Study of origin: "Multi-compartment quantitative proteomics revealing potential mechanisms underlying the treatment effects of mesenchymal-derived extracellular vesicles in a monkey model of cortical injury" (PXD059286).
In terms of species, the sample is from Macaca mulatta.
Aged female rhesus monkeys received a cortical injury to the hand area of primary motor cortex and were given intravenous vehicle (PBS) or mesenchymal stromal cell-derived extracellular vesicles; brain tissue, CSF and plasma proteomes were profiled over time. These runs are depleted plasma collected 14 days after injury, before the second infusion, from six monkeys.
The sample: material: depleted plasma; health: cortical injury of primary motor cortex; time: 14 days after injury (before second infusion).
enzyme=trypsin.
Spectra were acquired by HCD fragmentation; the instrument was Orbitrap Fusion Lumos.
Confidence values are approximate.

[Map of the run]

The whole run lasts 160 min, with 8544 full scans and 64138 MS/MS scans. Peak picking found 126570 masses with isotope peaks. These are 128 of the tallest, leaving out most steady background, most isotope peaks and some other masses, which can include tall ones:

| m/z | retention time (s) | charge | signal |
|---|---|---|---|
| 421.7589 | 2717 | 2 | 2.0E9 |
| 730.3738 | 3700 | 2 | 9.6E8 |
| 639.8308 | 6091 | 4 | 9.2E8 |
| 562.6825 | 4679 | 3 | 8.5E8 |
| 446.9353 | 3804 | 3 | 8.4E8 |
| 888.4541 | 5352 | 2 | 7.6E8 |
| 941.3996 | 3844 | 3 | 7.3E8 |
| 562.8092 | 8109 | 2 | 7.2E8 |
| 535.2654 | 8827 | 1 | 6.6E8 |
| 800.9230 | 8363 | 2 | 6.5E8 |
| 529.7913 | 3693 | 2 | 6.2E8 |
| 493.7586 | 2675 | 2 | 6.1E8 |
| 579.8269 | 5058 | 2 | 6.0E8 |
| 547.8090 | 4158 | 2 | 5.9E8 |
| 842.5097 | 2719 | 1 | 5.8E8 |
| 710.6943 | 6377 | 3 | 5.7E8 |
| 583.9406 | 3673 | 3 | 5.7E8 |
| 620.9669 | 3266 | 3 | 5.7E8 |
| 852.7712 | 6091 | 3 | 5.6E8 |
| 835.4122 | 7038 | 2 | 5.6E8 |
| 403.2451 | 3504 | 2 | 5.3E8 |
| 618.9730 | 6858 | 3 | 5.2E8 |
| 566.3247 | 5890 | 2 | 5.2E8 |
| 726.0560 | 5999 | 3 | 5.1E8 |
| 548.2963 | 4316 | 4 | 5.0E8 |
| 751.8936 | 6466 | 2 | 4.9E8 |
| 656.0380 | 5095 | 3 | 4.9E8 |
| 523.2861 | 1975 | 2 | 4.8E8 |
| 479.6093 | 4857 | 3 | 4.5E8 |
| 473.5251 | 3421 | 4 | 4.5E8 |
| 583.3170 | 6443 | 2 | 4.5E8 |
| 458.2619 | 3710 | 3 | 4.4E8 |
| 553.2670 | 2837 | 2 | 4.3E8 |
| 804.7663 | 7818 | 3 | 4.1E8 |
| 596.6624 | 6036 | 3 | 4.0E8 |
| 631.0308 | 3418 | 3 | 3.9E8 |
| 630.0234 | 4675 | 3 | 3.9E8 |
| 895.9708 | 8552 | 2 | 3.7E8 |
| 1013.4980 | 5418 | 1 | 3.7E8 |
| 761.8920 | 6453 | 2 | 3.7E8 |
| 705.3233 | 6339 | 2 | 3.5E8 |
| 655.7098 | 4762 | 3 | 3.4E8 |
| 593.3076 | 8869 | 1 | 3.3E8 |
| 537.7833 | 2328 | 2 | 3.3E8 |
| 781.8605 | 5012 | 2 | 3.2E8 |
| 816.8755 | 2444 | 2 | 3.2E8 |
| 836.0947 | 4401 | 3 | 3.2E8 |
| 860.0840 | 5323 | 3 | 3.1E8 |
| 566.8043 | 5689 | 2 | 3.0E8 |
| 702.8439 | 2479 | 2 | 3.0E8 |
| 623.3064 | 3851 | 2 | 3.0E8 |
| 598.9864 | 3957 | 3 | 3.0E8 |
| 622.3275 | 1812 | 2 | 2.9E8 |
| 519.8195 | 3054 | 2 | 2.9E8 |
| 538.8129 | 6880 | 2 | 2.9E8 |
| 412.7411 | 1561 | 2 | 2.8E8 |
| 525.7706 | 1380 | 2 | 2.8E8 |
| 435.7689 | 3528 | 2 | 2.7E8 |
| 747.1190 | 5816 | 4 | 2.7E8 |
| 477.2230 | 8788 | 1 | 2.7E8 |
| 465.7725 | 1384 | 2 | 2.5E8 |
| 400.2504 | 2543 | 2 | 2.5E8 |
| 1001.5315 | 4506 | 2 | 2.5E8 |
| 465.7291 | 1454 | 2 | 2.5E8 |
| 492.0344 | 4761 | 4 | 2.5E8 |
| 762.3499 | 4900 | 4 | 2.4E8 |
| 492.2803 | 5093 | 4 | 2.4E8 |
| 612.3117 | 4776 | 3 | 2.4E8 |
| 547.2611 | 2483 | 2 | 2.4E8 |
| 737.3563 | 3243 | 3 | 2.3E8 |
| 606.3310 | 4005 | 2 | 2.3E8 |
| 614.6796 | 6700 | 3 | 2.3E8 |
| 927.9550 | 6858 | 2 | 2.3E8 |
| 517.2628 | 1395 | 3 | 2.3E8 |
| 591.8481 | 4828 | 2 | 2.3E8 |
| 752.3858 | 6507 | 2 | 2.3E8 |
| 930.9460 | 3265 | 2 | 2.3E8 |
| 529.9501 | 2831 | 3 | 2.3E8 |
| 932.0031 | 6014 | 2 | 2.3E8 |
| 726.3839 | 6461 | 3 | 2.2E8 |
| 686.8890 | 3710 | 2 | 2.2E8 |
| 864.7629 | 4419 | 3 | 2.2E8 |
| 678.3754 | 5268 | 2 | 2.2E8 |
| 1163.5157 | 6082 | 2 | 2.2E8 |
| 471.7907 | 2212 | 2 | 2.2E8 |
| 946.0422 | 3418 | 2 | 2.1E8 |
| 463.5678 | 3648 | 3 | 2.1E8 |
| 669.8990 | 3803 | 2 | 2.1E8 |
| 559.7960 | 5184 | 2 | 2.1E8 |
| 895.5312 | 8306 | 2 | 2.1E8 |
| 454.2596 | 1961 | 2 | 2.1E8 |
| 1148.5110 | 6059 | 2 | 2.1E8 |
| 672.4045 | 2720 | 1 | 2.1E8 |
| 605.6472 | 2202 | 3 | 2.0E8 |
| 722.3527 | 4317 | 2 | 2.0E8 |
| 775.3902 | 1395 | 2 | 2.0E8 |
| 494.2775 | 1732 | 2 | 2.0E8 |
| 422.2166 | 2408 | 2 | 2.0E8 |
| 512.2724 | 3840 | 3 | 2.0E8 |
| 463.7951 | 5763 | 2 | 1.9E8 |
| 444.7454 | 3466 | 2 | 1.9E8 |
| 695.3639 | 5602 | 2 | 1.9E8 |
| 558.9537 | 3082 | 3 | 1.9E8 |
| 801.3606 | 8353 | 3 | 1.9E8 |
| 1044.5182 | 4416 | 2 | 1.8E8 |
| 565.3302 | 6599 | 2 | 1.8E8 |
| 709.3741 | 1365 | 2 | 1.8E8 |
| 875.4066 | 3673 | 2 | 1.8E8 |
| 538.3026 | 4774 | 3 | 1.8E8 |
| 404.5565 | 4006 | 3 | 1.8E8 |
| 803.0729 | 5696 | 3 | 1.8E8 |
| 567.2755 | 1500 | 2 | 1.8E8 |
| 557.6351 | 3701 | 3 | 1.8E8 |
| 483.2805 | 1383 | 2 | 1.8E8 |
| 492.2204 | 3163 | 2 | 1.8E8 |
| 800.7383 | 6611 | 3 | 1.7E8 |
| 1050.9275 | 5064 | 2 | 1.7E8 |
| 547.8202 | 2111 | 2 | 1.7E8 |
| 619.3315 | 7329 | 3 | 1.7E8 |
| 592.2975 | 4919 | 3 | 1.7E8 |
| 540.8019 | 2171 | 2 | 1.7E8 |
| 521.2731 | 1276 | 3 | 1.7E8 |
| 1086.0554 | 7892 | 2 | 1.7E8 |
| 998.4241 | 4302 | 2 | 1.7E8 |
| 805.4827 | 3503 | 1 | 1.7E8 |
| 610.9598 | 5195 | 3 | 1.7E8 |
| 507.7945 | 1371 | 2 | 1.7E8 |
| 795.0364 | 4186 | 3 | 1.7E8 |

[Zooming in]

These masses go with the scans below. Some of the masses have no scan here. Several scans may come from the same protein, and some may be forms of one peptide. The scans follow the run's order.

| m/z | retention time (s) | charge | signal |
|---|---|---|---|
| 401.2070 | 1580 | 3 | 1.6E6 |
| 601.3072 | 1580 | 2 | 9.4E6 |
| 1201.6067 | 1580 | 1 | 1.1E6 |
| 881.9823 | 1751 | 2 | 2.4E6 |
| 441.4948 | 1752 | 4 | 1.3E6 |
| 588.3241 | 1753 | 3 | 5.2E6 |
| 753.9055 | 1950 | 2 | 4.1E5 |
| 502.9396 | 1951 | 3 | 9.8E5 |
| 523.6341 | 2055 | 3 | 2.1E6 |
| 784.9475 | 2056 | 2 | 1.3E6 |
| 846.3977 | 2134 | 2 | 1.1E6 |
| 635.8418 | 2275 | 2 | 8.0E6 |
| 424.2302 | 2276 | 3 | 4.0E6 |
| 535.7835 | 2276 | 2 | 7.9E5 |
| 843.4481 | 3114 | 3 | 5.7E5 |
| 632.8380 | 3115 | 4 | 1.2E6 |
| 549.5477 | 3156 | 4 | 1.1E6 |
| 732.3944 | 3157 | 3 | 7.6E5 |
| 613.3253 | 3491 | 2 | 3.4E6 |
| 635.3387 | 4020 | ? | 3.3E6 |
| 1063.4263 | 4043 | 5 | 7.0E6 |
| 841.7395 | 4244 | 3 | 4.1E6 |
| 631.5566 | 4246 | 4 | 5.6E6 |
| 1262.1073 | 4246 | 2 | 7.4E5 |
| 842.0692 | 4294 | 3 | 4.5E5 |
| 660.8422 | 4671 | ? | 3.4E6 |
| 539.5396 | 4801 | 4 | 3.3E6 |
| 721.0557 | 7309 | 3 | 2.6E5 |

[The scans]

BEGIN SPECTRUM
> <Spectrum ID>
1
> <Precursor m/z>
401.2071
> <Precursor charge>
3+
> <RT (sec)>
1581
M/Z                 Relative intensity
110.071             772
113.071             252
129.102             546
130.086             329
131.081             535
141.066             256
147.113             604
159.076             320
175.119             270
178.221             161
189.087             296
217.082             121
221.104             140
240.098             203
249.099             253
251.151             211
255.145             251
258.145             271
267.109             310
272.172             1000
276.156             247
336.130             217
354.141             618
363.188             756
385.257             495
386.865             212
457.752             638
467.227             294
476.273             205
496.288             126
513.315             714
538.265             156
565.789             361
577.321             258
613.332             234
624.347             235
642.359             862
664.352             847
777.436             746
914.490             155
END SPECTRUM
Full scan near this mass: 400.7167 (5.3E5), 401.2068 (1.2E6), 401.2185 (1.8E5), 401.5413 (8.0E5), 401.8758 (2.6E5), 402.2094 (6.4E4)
Proposed peptides: {"ASEHLSTLSEK": "99%"}
Peaks accounted for: y6 664.352, imm. H 110.071, y3 363.188, y7 777.436, y8^2 457.752, internal-SEH 354.141, y1 147.113, y1-18 129.102, a2 131.081, y10^2 565.789, y1-17 130.086, b2 159.076, internal-EH 267.109, internal-ST 189.087, internal-SEHL 467.227, y2-18 258.145, y5 577.321, b2-18 141.066, internal-EH-18 249.099, y2 276.156, internal-SEH-18 336.130, internal-HL 251.151, y4 476.273, b5 538.265, y8 914.490, internal-SE 217.082

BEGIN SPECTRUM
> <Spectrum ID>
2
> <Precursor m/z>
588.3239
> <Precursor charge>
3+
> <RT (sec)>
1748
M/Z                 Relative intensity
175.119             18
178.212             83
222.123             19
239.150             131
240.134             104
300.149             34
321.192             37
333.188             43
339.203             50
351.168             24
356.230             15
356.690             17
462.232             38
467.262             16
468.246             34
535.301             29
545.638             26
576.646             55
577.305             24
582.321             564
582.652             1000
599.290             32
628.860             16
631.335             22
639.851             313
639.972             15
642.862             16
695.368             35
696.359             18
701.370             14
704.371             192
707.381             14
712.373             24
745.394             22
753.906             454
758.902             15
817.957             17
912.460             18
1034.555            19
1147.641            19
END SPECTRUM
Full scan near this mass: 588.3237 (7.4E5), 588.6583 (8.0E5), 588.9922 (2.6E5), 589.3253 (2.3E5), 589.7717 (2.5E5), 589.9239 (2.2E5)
Proposed peptides: {"QKVEPLRAELHEGTR": "99%"}
Peaks accounted for: precursor-17^3 582.652, b5 582.321, y13^2 753.906, y11^2 639.851, y12^2 704.371, b2-18 239.150, b2-17 240.134, b3-17 339.203, y3 333.188, y4 462.232, y12-18^2 695.368, b4-17 468.246, y5^2 300.149, y5 599.290, y14^3 545.638, y6 712.373, y11-17^2 631.335, y13-17^2 745.394, b9-17 1034.555, b10-17 1147.641, y1 175.119, y8 912.460, y6^2 356.690, y14^2 817.957, b11-17^2 642.862, b4-18 467.262, b3 356.230, b12-17^2 707.381

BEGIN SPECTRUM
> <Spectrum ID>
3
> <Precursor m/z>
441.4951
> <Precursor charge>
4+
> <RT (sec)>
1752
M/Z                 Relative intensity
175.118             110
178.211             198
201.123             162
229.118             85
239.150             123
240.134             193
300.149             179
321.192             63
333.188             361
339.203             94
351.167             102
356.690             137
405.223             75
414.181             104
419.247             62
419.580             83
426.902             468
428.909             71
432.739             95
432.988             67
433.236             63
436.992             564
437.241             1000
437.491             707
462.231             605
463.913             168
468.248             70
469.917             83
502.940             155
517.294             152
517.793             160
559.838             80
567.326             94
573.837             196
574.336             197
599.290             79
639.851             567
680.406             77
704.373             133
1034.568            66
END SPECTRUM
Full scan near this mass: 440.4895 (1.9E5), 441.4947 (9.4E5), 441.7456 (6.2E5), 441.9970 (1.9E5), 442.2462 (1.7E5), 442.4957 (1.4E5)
The same neutral mass as scan 2, at another charge and at about the same time. Recurring here: scan 2's y1, y3, y4, y5, y5^2, y6^2, y11^2 and y12^2.
Proposed peptides: {"QKVEPLRAELHEGTR": "99%"}
Peaks accounted for: precursor-17^4 437.241, precursor-17^4+i 437.491, y4 462.231, y11^2 639.851, precursor-18^4 436.992, y11^3 426.902, y3 333.188, b10-18^2+i 574.336, b10-18^2 573.837, b2-17 240.134, y5^2 300.149, internal-VE-28 201.123, b9-18^2+i 517.793, y13^3 502.940, b9-18^2 517.294, y6^2 356.690, y12^2 704.373, b2-18 239.150, y1 175.118, b3-17 339.203, internal-PLRAE 567.326, internal-VE 229.118, y12^3 469.917, y5 599.290, internal-PLRAEL 680.406, b4-17 468.248, b9-17 1034.568

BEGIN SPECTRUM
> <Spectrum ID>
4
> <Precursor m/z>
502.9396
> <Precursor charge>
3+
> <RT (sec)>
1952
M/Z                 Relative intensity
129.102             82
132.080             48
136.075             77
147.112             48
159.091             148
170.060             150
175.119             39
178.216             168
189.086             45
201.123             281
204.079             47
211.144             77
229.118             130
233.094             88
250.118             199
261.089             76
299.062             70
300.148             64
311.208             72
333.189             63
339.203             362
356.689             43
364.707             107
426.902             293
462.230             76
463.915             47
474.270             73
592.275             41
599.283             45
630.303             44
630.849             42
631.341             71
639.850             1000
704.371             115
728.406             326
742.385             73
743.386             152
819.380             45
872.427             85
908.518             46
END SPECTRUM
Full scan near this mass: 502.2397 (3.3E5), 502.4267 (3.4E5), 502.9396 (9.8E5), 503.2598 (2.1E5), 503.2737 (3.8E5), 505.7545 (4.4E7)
Compared with scan 2, this peptide measures about 256.15 Da lighter. The peaks in common include that scan's y1, y3, y4, y5, y5^2, y6^2, y11^2 and y12^2.
Proposed peptides: {"VEPLRAELHEGTR": "99%"}
Peaks accounted for: y11^2 639.850, y11^3 426.902, a2 201.123, b2 229.118, y12^2 704.371, y4 462.230, y11-17^2 631.341, y5^2 300.148, y3 333.189, b8 908.518, y5 599.283, y6^2 356.689, y11-18^2 630.849, y1 175.119

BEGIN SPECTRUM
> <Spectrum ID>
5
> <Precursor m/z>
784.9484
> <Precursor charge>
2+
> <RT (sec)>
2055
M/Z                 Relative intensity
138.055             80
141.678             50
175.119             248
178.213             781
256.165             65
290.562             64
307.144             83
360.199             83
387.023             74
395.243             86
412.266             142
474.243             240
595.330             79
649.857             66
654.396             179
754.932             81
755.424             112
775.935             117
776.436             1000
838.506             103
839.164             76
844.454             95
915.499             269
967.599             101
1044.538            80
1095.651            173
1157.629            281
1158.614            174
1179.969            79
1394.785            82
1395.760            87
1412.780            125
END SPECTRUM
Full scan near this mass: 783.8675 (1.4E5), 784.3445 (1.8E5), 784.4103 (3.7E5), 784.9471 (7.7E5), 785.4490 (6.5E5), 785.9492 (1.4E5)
Proposed peptides: {"LAARLEALKENGGAR": "99%"}
Peaks accounted for: precursor-17^2 776.436, y11 1157.629, y9 915.499, y1 175.119, y5 474.243, b6 654.396, b10 1095.651, b4 412.266, precursor-18^2 775.935, b8 838.506, y8 844.454, b4-17 395.243, y4 360.199, b14 1394.785, y10 1044.538, b3 256.165

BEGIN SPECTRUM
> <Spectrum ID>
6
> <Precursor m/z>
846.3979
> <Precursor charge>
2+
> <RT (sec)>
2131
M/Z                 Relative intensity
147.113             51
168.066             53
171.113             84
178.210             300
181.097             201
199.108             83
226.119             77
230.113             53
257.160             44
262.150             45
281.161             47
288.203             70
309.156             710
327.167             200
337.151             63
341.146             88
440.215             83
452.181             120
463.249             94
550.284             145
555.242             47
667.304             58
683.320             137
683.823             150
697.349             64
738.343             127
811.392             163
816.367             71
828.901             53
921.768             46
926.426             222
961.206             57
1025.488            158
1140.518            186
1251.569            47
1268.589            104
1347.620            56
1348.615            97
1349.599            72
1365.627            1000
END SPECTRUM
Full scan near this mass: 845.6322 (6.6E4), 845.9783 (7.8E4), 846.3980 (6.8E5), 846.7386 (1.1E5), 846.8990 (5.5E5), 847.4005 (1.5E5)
Proposed peptides: {"PTQPQDVDNFSSTQK": "99%"}
Peaks accounted for: y12 1365.627, b3-18 309.156, y8 926.426, b2-18 181.097, b3 327.167, y10 1140.518, y7 811.392, y9 1025.488, y12^2+i 683.823, y5 550.284, y12^2 683.320, y13-18^2 738.343, y11 1268.589, y12-17 1348.615, y4 463.249, internal-PQD 341.146, a2 171.113, internal-PQDV 440.215, b2 199.108, internal-QP 226.119, y6 697.349, b6 667.304, y12-18 1347.620, internal-TQ 230.113, y1 147.113, internal-PQDVD 555.242, y2-18 257.160

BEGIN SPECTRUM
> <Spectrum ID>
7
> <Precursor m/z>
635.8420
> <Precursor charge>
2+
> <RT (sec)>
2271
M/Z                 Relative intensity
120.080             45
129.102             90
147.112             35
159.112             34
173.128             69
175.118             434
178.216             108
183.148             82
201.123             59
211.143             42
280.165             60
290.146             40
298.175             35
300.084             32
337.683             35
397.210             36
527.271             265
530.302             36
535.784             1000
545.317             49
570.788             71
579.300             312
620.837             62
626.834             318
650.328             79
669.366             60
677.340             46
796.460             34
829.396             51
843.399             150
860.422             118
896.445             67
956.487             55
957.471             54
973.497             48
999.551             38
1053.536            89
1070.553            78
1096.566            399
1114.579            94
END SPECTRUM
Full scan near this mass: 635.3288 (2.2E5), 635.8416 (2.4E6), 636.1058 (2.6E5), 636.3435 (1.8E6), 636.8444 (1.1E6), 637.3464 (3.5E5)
Proposed peptides: {"LSPLGEEVRDR": "99%"}
Peaks accounted for: y9^2 535.784, y1 175.118, b10 1096.566, precursor-18^2 626.834, y10^2 579.300, y9-17^2 527.271, y7-17 843.399, y7 860.422, y9-17 1053.536, internal-PL-28 183.148, y9 1070.553, y10-17^2 570.788, a2 173.128, b3-18 280.165, b2 201.123, y8-17 956.487, y4 545.317, y8 973.497, internal-PL 211.143, y2 290.146, internal-PLGE 397.210, y5^2 337.683, b3 298.175

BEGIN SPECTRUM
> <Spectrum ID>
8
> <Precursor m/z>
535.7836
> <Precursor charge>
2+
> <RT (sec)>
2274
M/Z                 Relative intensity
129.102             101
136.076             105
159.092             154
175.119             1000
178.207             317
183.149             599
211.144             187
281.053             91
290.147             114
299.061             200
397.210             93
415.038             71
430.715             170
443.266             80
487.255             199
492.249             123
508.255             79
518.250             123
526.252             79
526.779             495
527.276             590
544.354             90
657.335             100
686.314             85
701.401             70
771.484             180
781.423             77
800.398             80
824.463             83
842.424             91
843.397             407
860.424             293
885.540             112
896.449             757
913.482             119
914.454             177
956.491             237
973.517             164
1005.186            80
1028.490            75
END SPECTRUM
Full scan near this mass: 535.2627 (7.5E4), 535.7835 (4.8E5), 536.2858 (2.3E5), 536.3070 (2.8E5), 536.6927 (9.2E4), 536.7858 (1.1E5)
Against scan 7, this peptide measures about 200.12 Da lighter. The two peak together, so the shorter may have broken off the longer in the ion source. The peaks in common include that scan's y1, y2, y7 and y8. Shifted by that mass: scan 7's b10 to 896.449 (b8 here).
Proposed peptides: {"PLGEEVRDR": "99%"}
Peaks accounted for: y1 175.119, b8 896.449, a2 183.149, precursor-17^2 527.276, precursor-18^2 526.779, y7-17 843.397, y7 860.424, y8-17 956.491, y8^2 487.255, b2 211.144, y7^2 430.715, y8 973.517, y2 290.147, y5-17 657.335, b4 397.210, b5 526.252, b7 781.423

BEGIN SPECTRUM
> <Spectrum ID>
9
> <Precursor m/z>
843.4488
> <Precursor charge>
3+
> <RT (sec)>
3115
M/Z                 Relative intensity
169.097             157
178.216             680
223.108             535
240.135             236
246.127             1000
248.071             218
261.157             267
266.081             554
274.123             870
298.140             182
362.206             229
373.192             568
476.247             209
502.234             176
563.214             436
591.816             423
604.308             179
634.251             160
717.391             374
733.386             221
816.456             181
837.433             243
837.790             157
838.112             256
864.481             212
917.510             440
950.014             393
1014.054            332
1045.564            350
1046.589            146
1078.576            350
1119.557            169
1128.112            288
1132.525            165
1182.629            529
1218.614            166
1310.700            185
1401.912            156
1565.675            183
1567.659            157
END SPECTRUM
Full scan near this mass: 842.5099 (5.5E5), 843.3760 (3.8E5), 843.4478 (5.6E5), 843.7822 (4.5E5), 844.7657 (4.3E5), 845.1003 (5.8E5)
Proposed peptides: {"C[Carbamidomethyl]LVEKGDVAFVKHQTVLQNTGGK": "75%"}
Peaks accounted for: a2 246.127, b2 274.123, b3 373.192, y11 1182.629, y9 917.510, y11^2 591.816, y18^2 950.014, y7 717.391, y10 1045.564, y20^2 1078.576, y19^2 1014.054, y21^2 1128.112, y3 261.157, precursor-18^3 837.433, y4 362.206, b13-18^2 733.386, y5 476.247, y12 1310.700, y8 816.456, y6 604.308, b4 502.234, b10 1119.557, b11 1218.614

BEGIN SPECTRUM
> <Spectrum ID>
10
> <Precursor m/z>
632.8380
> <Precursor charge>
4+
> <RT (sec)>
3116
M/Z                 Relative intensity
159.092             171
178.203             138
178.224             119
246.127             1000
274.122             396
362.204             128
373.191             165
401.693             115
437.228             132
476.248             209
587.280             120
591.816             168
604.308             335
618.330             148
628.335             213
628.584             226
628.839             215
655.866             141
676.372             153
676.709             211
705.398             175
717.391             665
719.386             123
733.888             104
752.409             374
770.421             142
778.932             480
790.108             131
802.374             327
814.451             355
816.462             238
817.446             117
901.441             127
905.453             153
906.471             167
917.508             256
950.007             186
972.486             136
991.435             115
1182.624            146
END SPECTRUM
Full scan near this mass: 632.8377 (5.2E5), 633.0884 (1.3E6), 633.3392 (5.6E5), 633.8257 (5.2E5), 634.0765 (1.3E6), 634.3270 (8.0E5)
Proposed peptides: {"C[Carbamidomethyl]LVEKGDVAFVKHQTVLQNTGGK": "75%"}
Peaks accounted for: a2 246.127, y7 717.391, y14^2 778.932, b2 274.122, y21^3 752.409, y15^2 814.451, y6 604.308, b7 802.374, y9 917.508, y8 816.462, precursor-17^4 628.584, precursor-17^4+i 628.839, precursor-18^4 628.335, y19^3+i 676.709, y5 476.248, y18^2 950.007, y13^2 705.398, y11^2 591.816, b16^2 906.471, b3 373.191, y19^3 676.372, y11 1182.624, y14-17^2 770.421, y12^2 655.866, b9 972.486, y22^3 790.108, y4 362.204, b8 901.441, y20^3 719.386, y6-17 587.280, b7^2 401.693, b13-17^2 733.888

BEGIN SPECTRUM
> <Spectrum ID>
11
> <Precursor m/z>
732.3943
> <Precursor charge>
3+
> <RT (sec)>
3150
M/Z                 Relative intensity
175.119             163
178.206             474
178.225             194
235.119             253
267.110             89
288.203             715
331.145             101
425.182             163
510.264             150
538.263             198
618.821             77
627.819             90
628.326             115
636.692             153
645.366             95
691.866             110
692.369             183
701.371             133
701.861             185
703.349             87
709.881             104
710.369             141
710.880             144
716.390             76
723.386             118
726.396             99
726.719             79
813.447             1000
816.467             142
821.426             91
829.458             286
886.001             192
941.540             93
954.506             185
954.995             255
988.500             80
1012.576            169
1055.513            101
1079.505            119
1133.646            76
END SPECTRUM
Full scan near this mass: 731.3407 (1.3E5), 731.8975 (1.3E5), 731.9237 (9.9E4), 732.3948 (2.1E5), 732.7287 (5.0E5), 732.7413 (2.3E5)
Proposed peptides: {"ASEHLSTLSEKAKPALEDLR": "99%"}
Peaks accounted for: y7 813.447, y2 288.203, y15^2 829.458, b5 538.263, y16^2 886.001, b13^2+i 692.369, y9 1012.576, y1 175.119, b4 425.182, y17^3 636.692, a5 510.264, y5-17 628.326, b13^2 691.866, precursor-18^3 726.396, y8 941.540, b12^2 627.819, internal-EH 267.110, precursor-17^3 726.719, b12-18^2 618.821, y6 716.390

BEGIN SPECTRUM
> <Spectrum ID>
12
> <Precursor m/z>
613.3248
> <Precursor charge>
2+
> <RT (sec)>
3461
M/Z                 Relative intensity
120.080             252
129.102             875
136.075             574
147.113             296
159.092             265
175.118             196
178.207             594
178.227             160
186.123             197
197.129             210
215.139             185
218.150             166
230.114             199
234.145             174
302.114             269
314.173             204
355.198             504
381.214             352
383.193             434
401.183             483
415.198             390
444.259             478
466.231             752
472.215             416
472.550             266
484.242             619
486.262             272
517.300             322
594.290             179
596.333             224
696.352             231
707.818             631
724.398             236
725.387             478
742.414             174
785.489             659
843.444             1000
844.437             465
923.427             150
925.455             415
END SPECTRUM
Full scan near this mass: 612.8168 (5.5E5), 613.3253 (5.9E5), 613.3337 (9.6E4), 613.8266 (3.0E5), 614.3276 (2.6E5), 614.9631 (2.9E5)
Proposed peptides: {"[Gln->pyro-Glu]-QSALTQPPSVSK": "75%"}
Peaks accounted for: y8 843.444, y1-18 129.102, b5-18 466.231, b5 484.242, a4 355.198, y7-17 725.387, b4 383.193, internal-PPSV 381.214, y5 517.300, y1 147.113, y7-18 724.398, y6-18 596.333, b6-18 594.290, y2 234.145, y7 742.414

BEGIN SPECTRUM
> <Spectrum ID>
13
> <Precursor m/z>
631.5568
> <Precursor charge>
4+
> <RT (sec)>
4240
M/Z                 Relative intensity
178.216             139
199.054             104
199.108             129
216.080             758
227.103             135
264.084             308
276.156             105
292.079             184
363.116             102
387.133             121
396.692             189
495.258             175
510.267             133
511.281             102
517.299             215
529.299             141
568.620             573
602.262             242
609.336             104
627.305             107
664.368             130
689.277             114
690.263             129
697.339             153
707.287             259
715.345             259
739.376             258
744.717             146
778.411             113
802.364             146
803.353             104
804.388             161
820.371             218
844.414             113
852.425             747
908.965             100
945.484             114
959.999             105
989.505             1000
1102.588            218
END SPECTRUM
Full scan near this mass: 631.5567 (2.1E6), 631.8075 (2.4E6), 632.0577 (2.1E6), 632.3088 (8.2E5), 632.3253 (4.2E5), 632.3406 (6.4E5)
Proposed peptides: {"C[Carbamidomethyl]MADKTLPEC[Carbamidomethyl]SKLPNNFLQEK": "99%"}
Peaks accounted for: y8 989.505, y14^2 852.425, y14^3 568.620, a2 264.084, internal-PEC[Carbamidomethyl]SKL 715.345, b6 707.287, y12^2 739.376, internal-PEC[Carbamidomethyl]SK 602.262, b7 820.371, y9 1102.588, y4 517.299, b2 292.079, y8^2 495.258, y19^3 744.717, b7-18 802.364, internal-PE 227.103, y5 664.368, b6-17 690.263, internal-PE-28 199.108, internal-PEC[Carbamidomethyl] 387.133, b6-18 689.277, y6 778.411, precursor-17^4 627.305, y2 276.156, b3 363.116, y15^2 908.965

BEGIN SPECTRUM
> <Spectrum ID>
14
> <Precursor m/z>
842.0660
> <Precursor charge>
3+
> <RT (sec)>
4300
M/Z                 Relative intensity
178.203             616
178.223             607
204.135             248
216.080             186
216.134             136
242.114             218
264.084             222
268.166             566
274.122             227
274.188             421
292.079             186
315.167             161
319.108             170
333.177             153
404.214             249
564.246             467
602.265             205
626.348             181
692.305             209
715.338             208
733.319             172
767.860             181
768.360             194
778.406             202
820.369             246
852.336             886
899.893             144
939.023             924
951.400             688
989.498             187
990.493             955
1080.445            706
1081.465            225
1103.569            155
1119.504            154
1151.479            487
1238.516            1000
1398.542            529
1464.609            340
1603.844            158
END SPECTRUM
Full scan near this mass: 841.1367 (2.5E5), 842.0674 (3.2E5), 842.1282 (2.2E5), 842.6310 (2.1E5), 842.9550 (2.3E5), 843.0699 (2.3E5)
Relative to scan 13, this peptide measures about 0.98 Da heavier. Recurring here: scan 13's b2, b7 and y6. Shifted by that mass: that scan's y8 to 990.493, y9 to 1103.569.
Proposed peptides: {"C[Carbamidomethyl]MADKTLPEC[Carbamidomethyl]SKLPN[Deamidated]NFLQEK": "80%"}
Peaks accounted for: y8 990.493, y3 404.214, b7 820.369, a2 264.084, y6 778.406, b13^2+i 768.360, b2 292.079, b13^2 767.860, y9 1103.569

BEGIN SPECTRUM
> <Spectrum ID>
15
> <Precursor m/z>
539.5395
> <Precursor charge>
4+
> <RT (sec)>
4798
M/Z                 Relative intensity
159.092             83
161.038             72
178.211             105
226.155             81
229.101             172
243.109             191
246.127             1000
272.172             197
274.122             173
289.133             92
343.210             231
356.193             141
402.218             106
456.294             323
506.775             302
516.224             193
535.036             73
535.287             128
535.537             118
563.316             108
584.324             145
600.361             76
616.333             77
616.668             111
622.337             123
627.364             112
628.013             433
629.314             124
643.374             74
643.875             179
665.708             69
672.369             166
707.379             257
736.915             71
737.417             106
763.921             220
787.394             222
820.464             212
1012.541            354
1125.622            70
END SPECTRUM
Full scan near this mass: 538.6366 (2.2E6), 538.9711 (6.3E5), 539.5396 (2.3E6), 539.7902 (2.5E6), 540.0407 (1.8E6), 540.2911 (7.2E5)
Proposed peptides: {"TKDLGNLQAASWRLQNPSR": "60%"}
Peaks accounted for: b10 1012.541, b10^2 506.775, y12^2 707.379, y13^2 763.921, internal-NLQ 356.193, precursor-17^4 535.287, b6 629.314, precursor-17^4+i 535.537, imm. W 159.092, precursor-18^4 535.036

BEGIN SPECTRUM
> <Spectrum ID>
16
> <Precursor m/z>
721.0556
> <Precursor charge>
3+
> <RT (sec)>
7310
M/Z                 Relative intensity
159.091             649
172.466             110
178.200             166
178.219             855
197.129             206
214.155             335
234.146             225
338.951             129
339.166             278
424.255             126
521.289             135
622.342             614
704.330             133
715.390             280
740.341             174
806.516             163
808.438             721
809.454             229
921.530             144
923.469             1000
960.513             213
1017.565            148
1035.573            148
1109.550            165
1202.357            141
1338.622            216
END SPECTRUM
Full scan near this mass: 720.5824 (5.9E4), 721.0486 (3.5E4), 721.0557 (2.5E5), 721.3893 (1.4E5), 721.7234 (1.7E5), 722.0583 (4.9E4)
Proposed peptides: {"QLNLKLLDNWDSVTSTVSK": "90%"}
Peaks accounted for: y9 923.469, y8 808.438, imm. W 159.091, y6 622.342, a2 214.155, precursor-17^3 715.390, b3-17 339.166, y2 234.146, y12 1338.622, y17^2 960.513, y10 1109.550, b7-17 806.516, b9-17 1035.573, y5 521.289

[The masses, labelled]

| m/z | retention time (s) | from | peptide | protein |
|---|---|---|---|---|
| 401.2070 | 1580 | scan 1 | ASEHLSTLSEK | APOA1 |
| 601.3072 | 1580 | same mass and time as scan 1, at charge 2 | ASEHLSTLSEK | APOA1 |
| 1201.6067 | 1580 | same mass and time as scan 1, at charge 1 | ASEHLSTLSEK | APOA1 |
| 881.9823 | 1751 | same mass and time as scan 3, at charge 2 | QKVEPLRAELHEGTR | APOA1 |
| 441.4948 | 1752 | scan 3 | QKVEPLRAELHEGTR | APOA1 |
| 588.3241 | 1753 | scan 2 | QKVEPLRAELHEGTR | APOA1 |
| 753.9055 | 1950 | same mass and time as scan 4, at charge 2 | VEPLRAELHEGTR | APOA1 |
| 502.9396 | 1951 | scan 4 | VEPLRAELHEGTR | APOA1 |
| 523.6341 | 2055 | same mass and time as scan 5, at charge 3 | LAARLEALKENGGAR | APOA1 |
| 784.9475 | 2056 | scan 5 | LAARLEALKENGGAR | APOA1 |
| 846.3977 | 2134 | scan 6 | PTQPQDVDNFSSTQK | Alpha-albumin (G7MT38) |
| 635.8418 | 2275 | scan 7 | LSPLGEEVRDR | APOA1 |
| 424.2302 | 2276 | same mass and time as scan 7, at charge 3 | LSPLGEEVRDR | APOA1 |
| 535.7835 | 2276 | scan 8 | PLGEEVRDR | APOA1 |
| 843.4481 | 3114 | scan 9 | C[Carbamidomethyl]LVEKGDVAFVKHQTVLQNTGGK (uncertain) | - |
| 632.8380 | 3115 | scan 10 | C[Carbamidomethyl]LVEKGDVAFVKHQTVLQNTGGK (uncertain) | - |
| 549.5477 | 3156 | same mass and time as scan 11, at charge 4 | ASEHLSTLSEKAKPALEDLR | APOA1 |
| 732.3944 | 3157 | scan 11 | ASEHLSTLSEKAKPALEDLR | APOA1 |
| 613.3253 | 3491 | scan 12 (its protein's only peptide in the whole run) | [Gln->pyro-Glu]-QSALTQPPSVSK (uncertain) | Ig-like domain-containing protein (G7N3E4), if the peptide is right (rests on one peptide) |
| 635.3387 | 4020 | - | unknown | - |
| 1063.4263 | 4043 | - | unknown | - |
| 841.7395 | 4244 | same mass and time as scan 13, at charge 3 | C[Carbamidomethyl]MADKTLPEC[Carbamidomethyl]SKLPNNFLQEK | Alpha-albumin (G7MT38) |
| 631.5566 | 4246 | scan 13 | C[Carbamidomethyl]MADKTLPEC[Carbamidomethyl]SKLPNNFLQEK | Alpha-albumin (G7MT38) |
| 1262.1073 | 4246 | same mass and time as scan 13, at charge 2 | C[Carbamidomethyl]MADKTLPEC[Carbamidomethyl]SKLPNNFLQEK | Alpha-albumin (G7MT38) |
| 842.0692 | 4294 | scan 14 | C[Carbamidomethyl]MADKTLPEC[Carbamidomethyl]SKLPN[Deamidated]NFLQEK (uncertain) | Alpha-albumin (G7MT38), if the peptide is right |
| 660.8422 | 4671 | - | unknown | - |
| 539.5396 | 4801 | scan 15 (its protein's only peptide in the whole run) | TKDLGNLQAASWRLQNPSR (uncertain) | Starch-binding domain-containing protein 1 (G7MT10), if the peptide is right (rests on one peptide) |
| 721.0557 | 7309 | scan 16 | QLNLKLLDNWDSVTSTVSK | APOA1 |

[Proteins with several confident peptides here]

- Scans 1, 2, 3, 4, 5, 7, 8, 11 and 16: 8 peptides of Apolipoprotein A-I (APOA1, F7FQM7). These scans cover residues 65-83, 141-155, 165-175, 198-212 and 220-239 of its 267 residues.
- Scans 6 and 13: 2 peptides of Alpha-albumin (EGK_15801, G7MT38). These scans cover residues 20-34 and 74-94 of its 596 residues. Scan 14 may belong here too.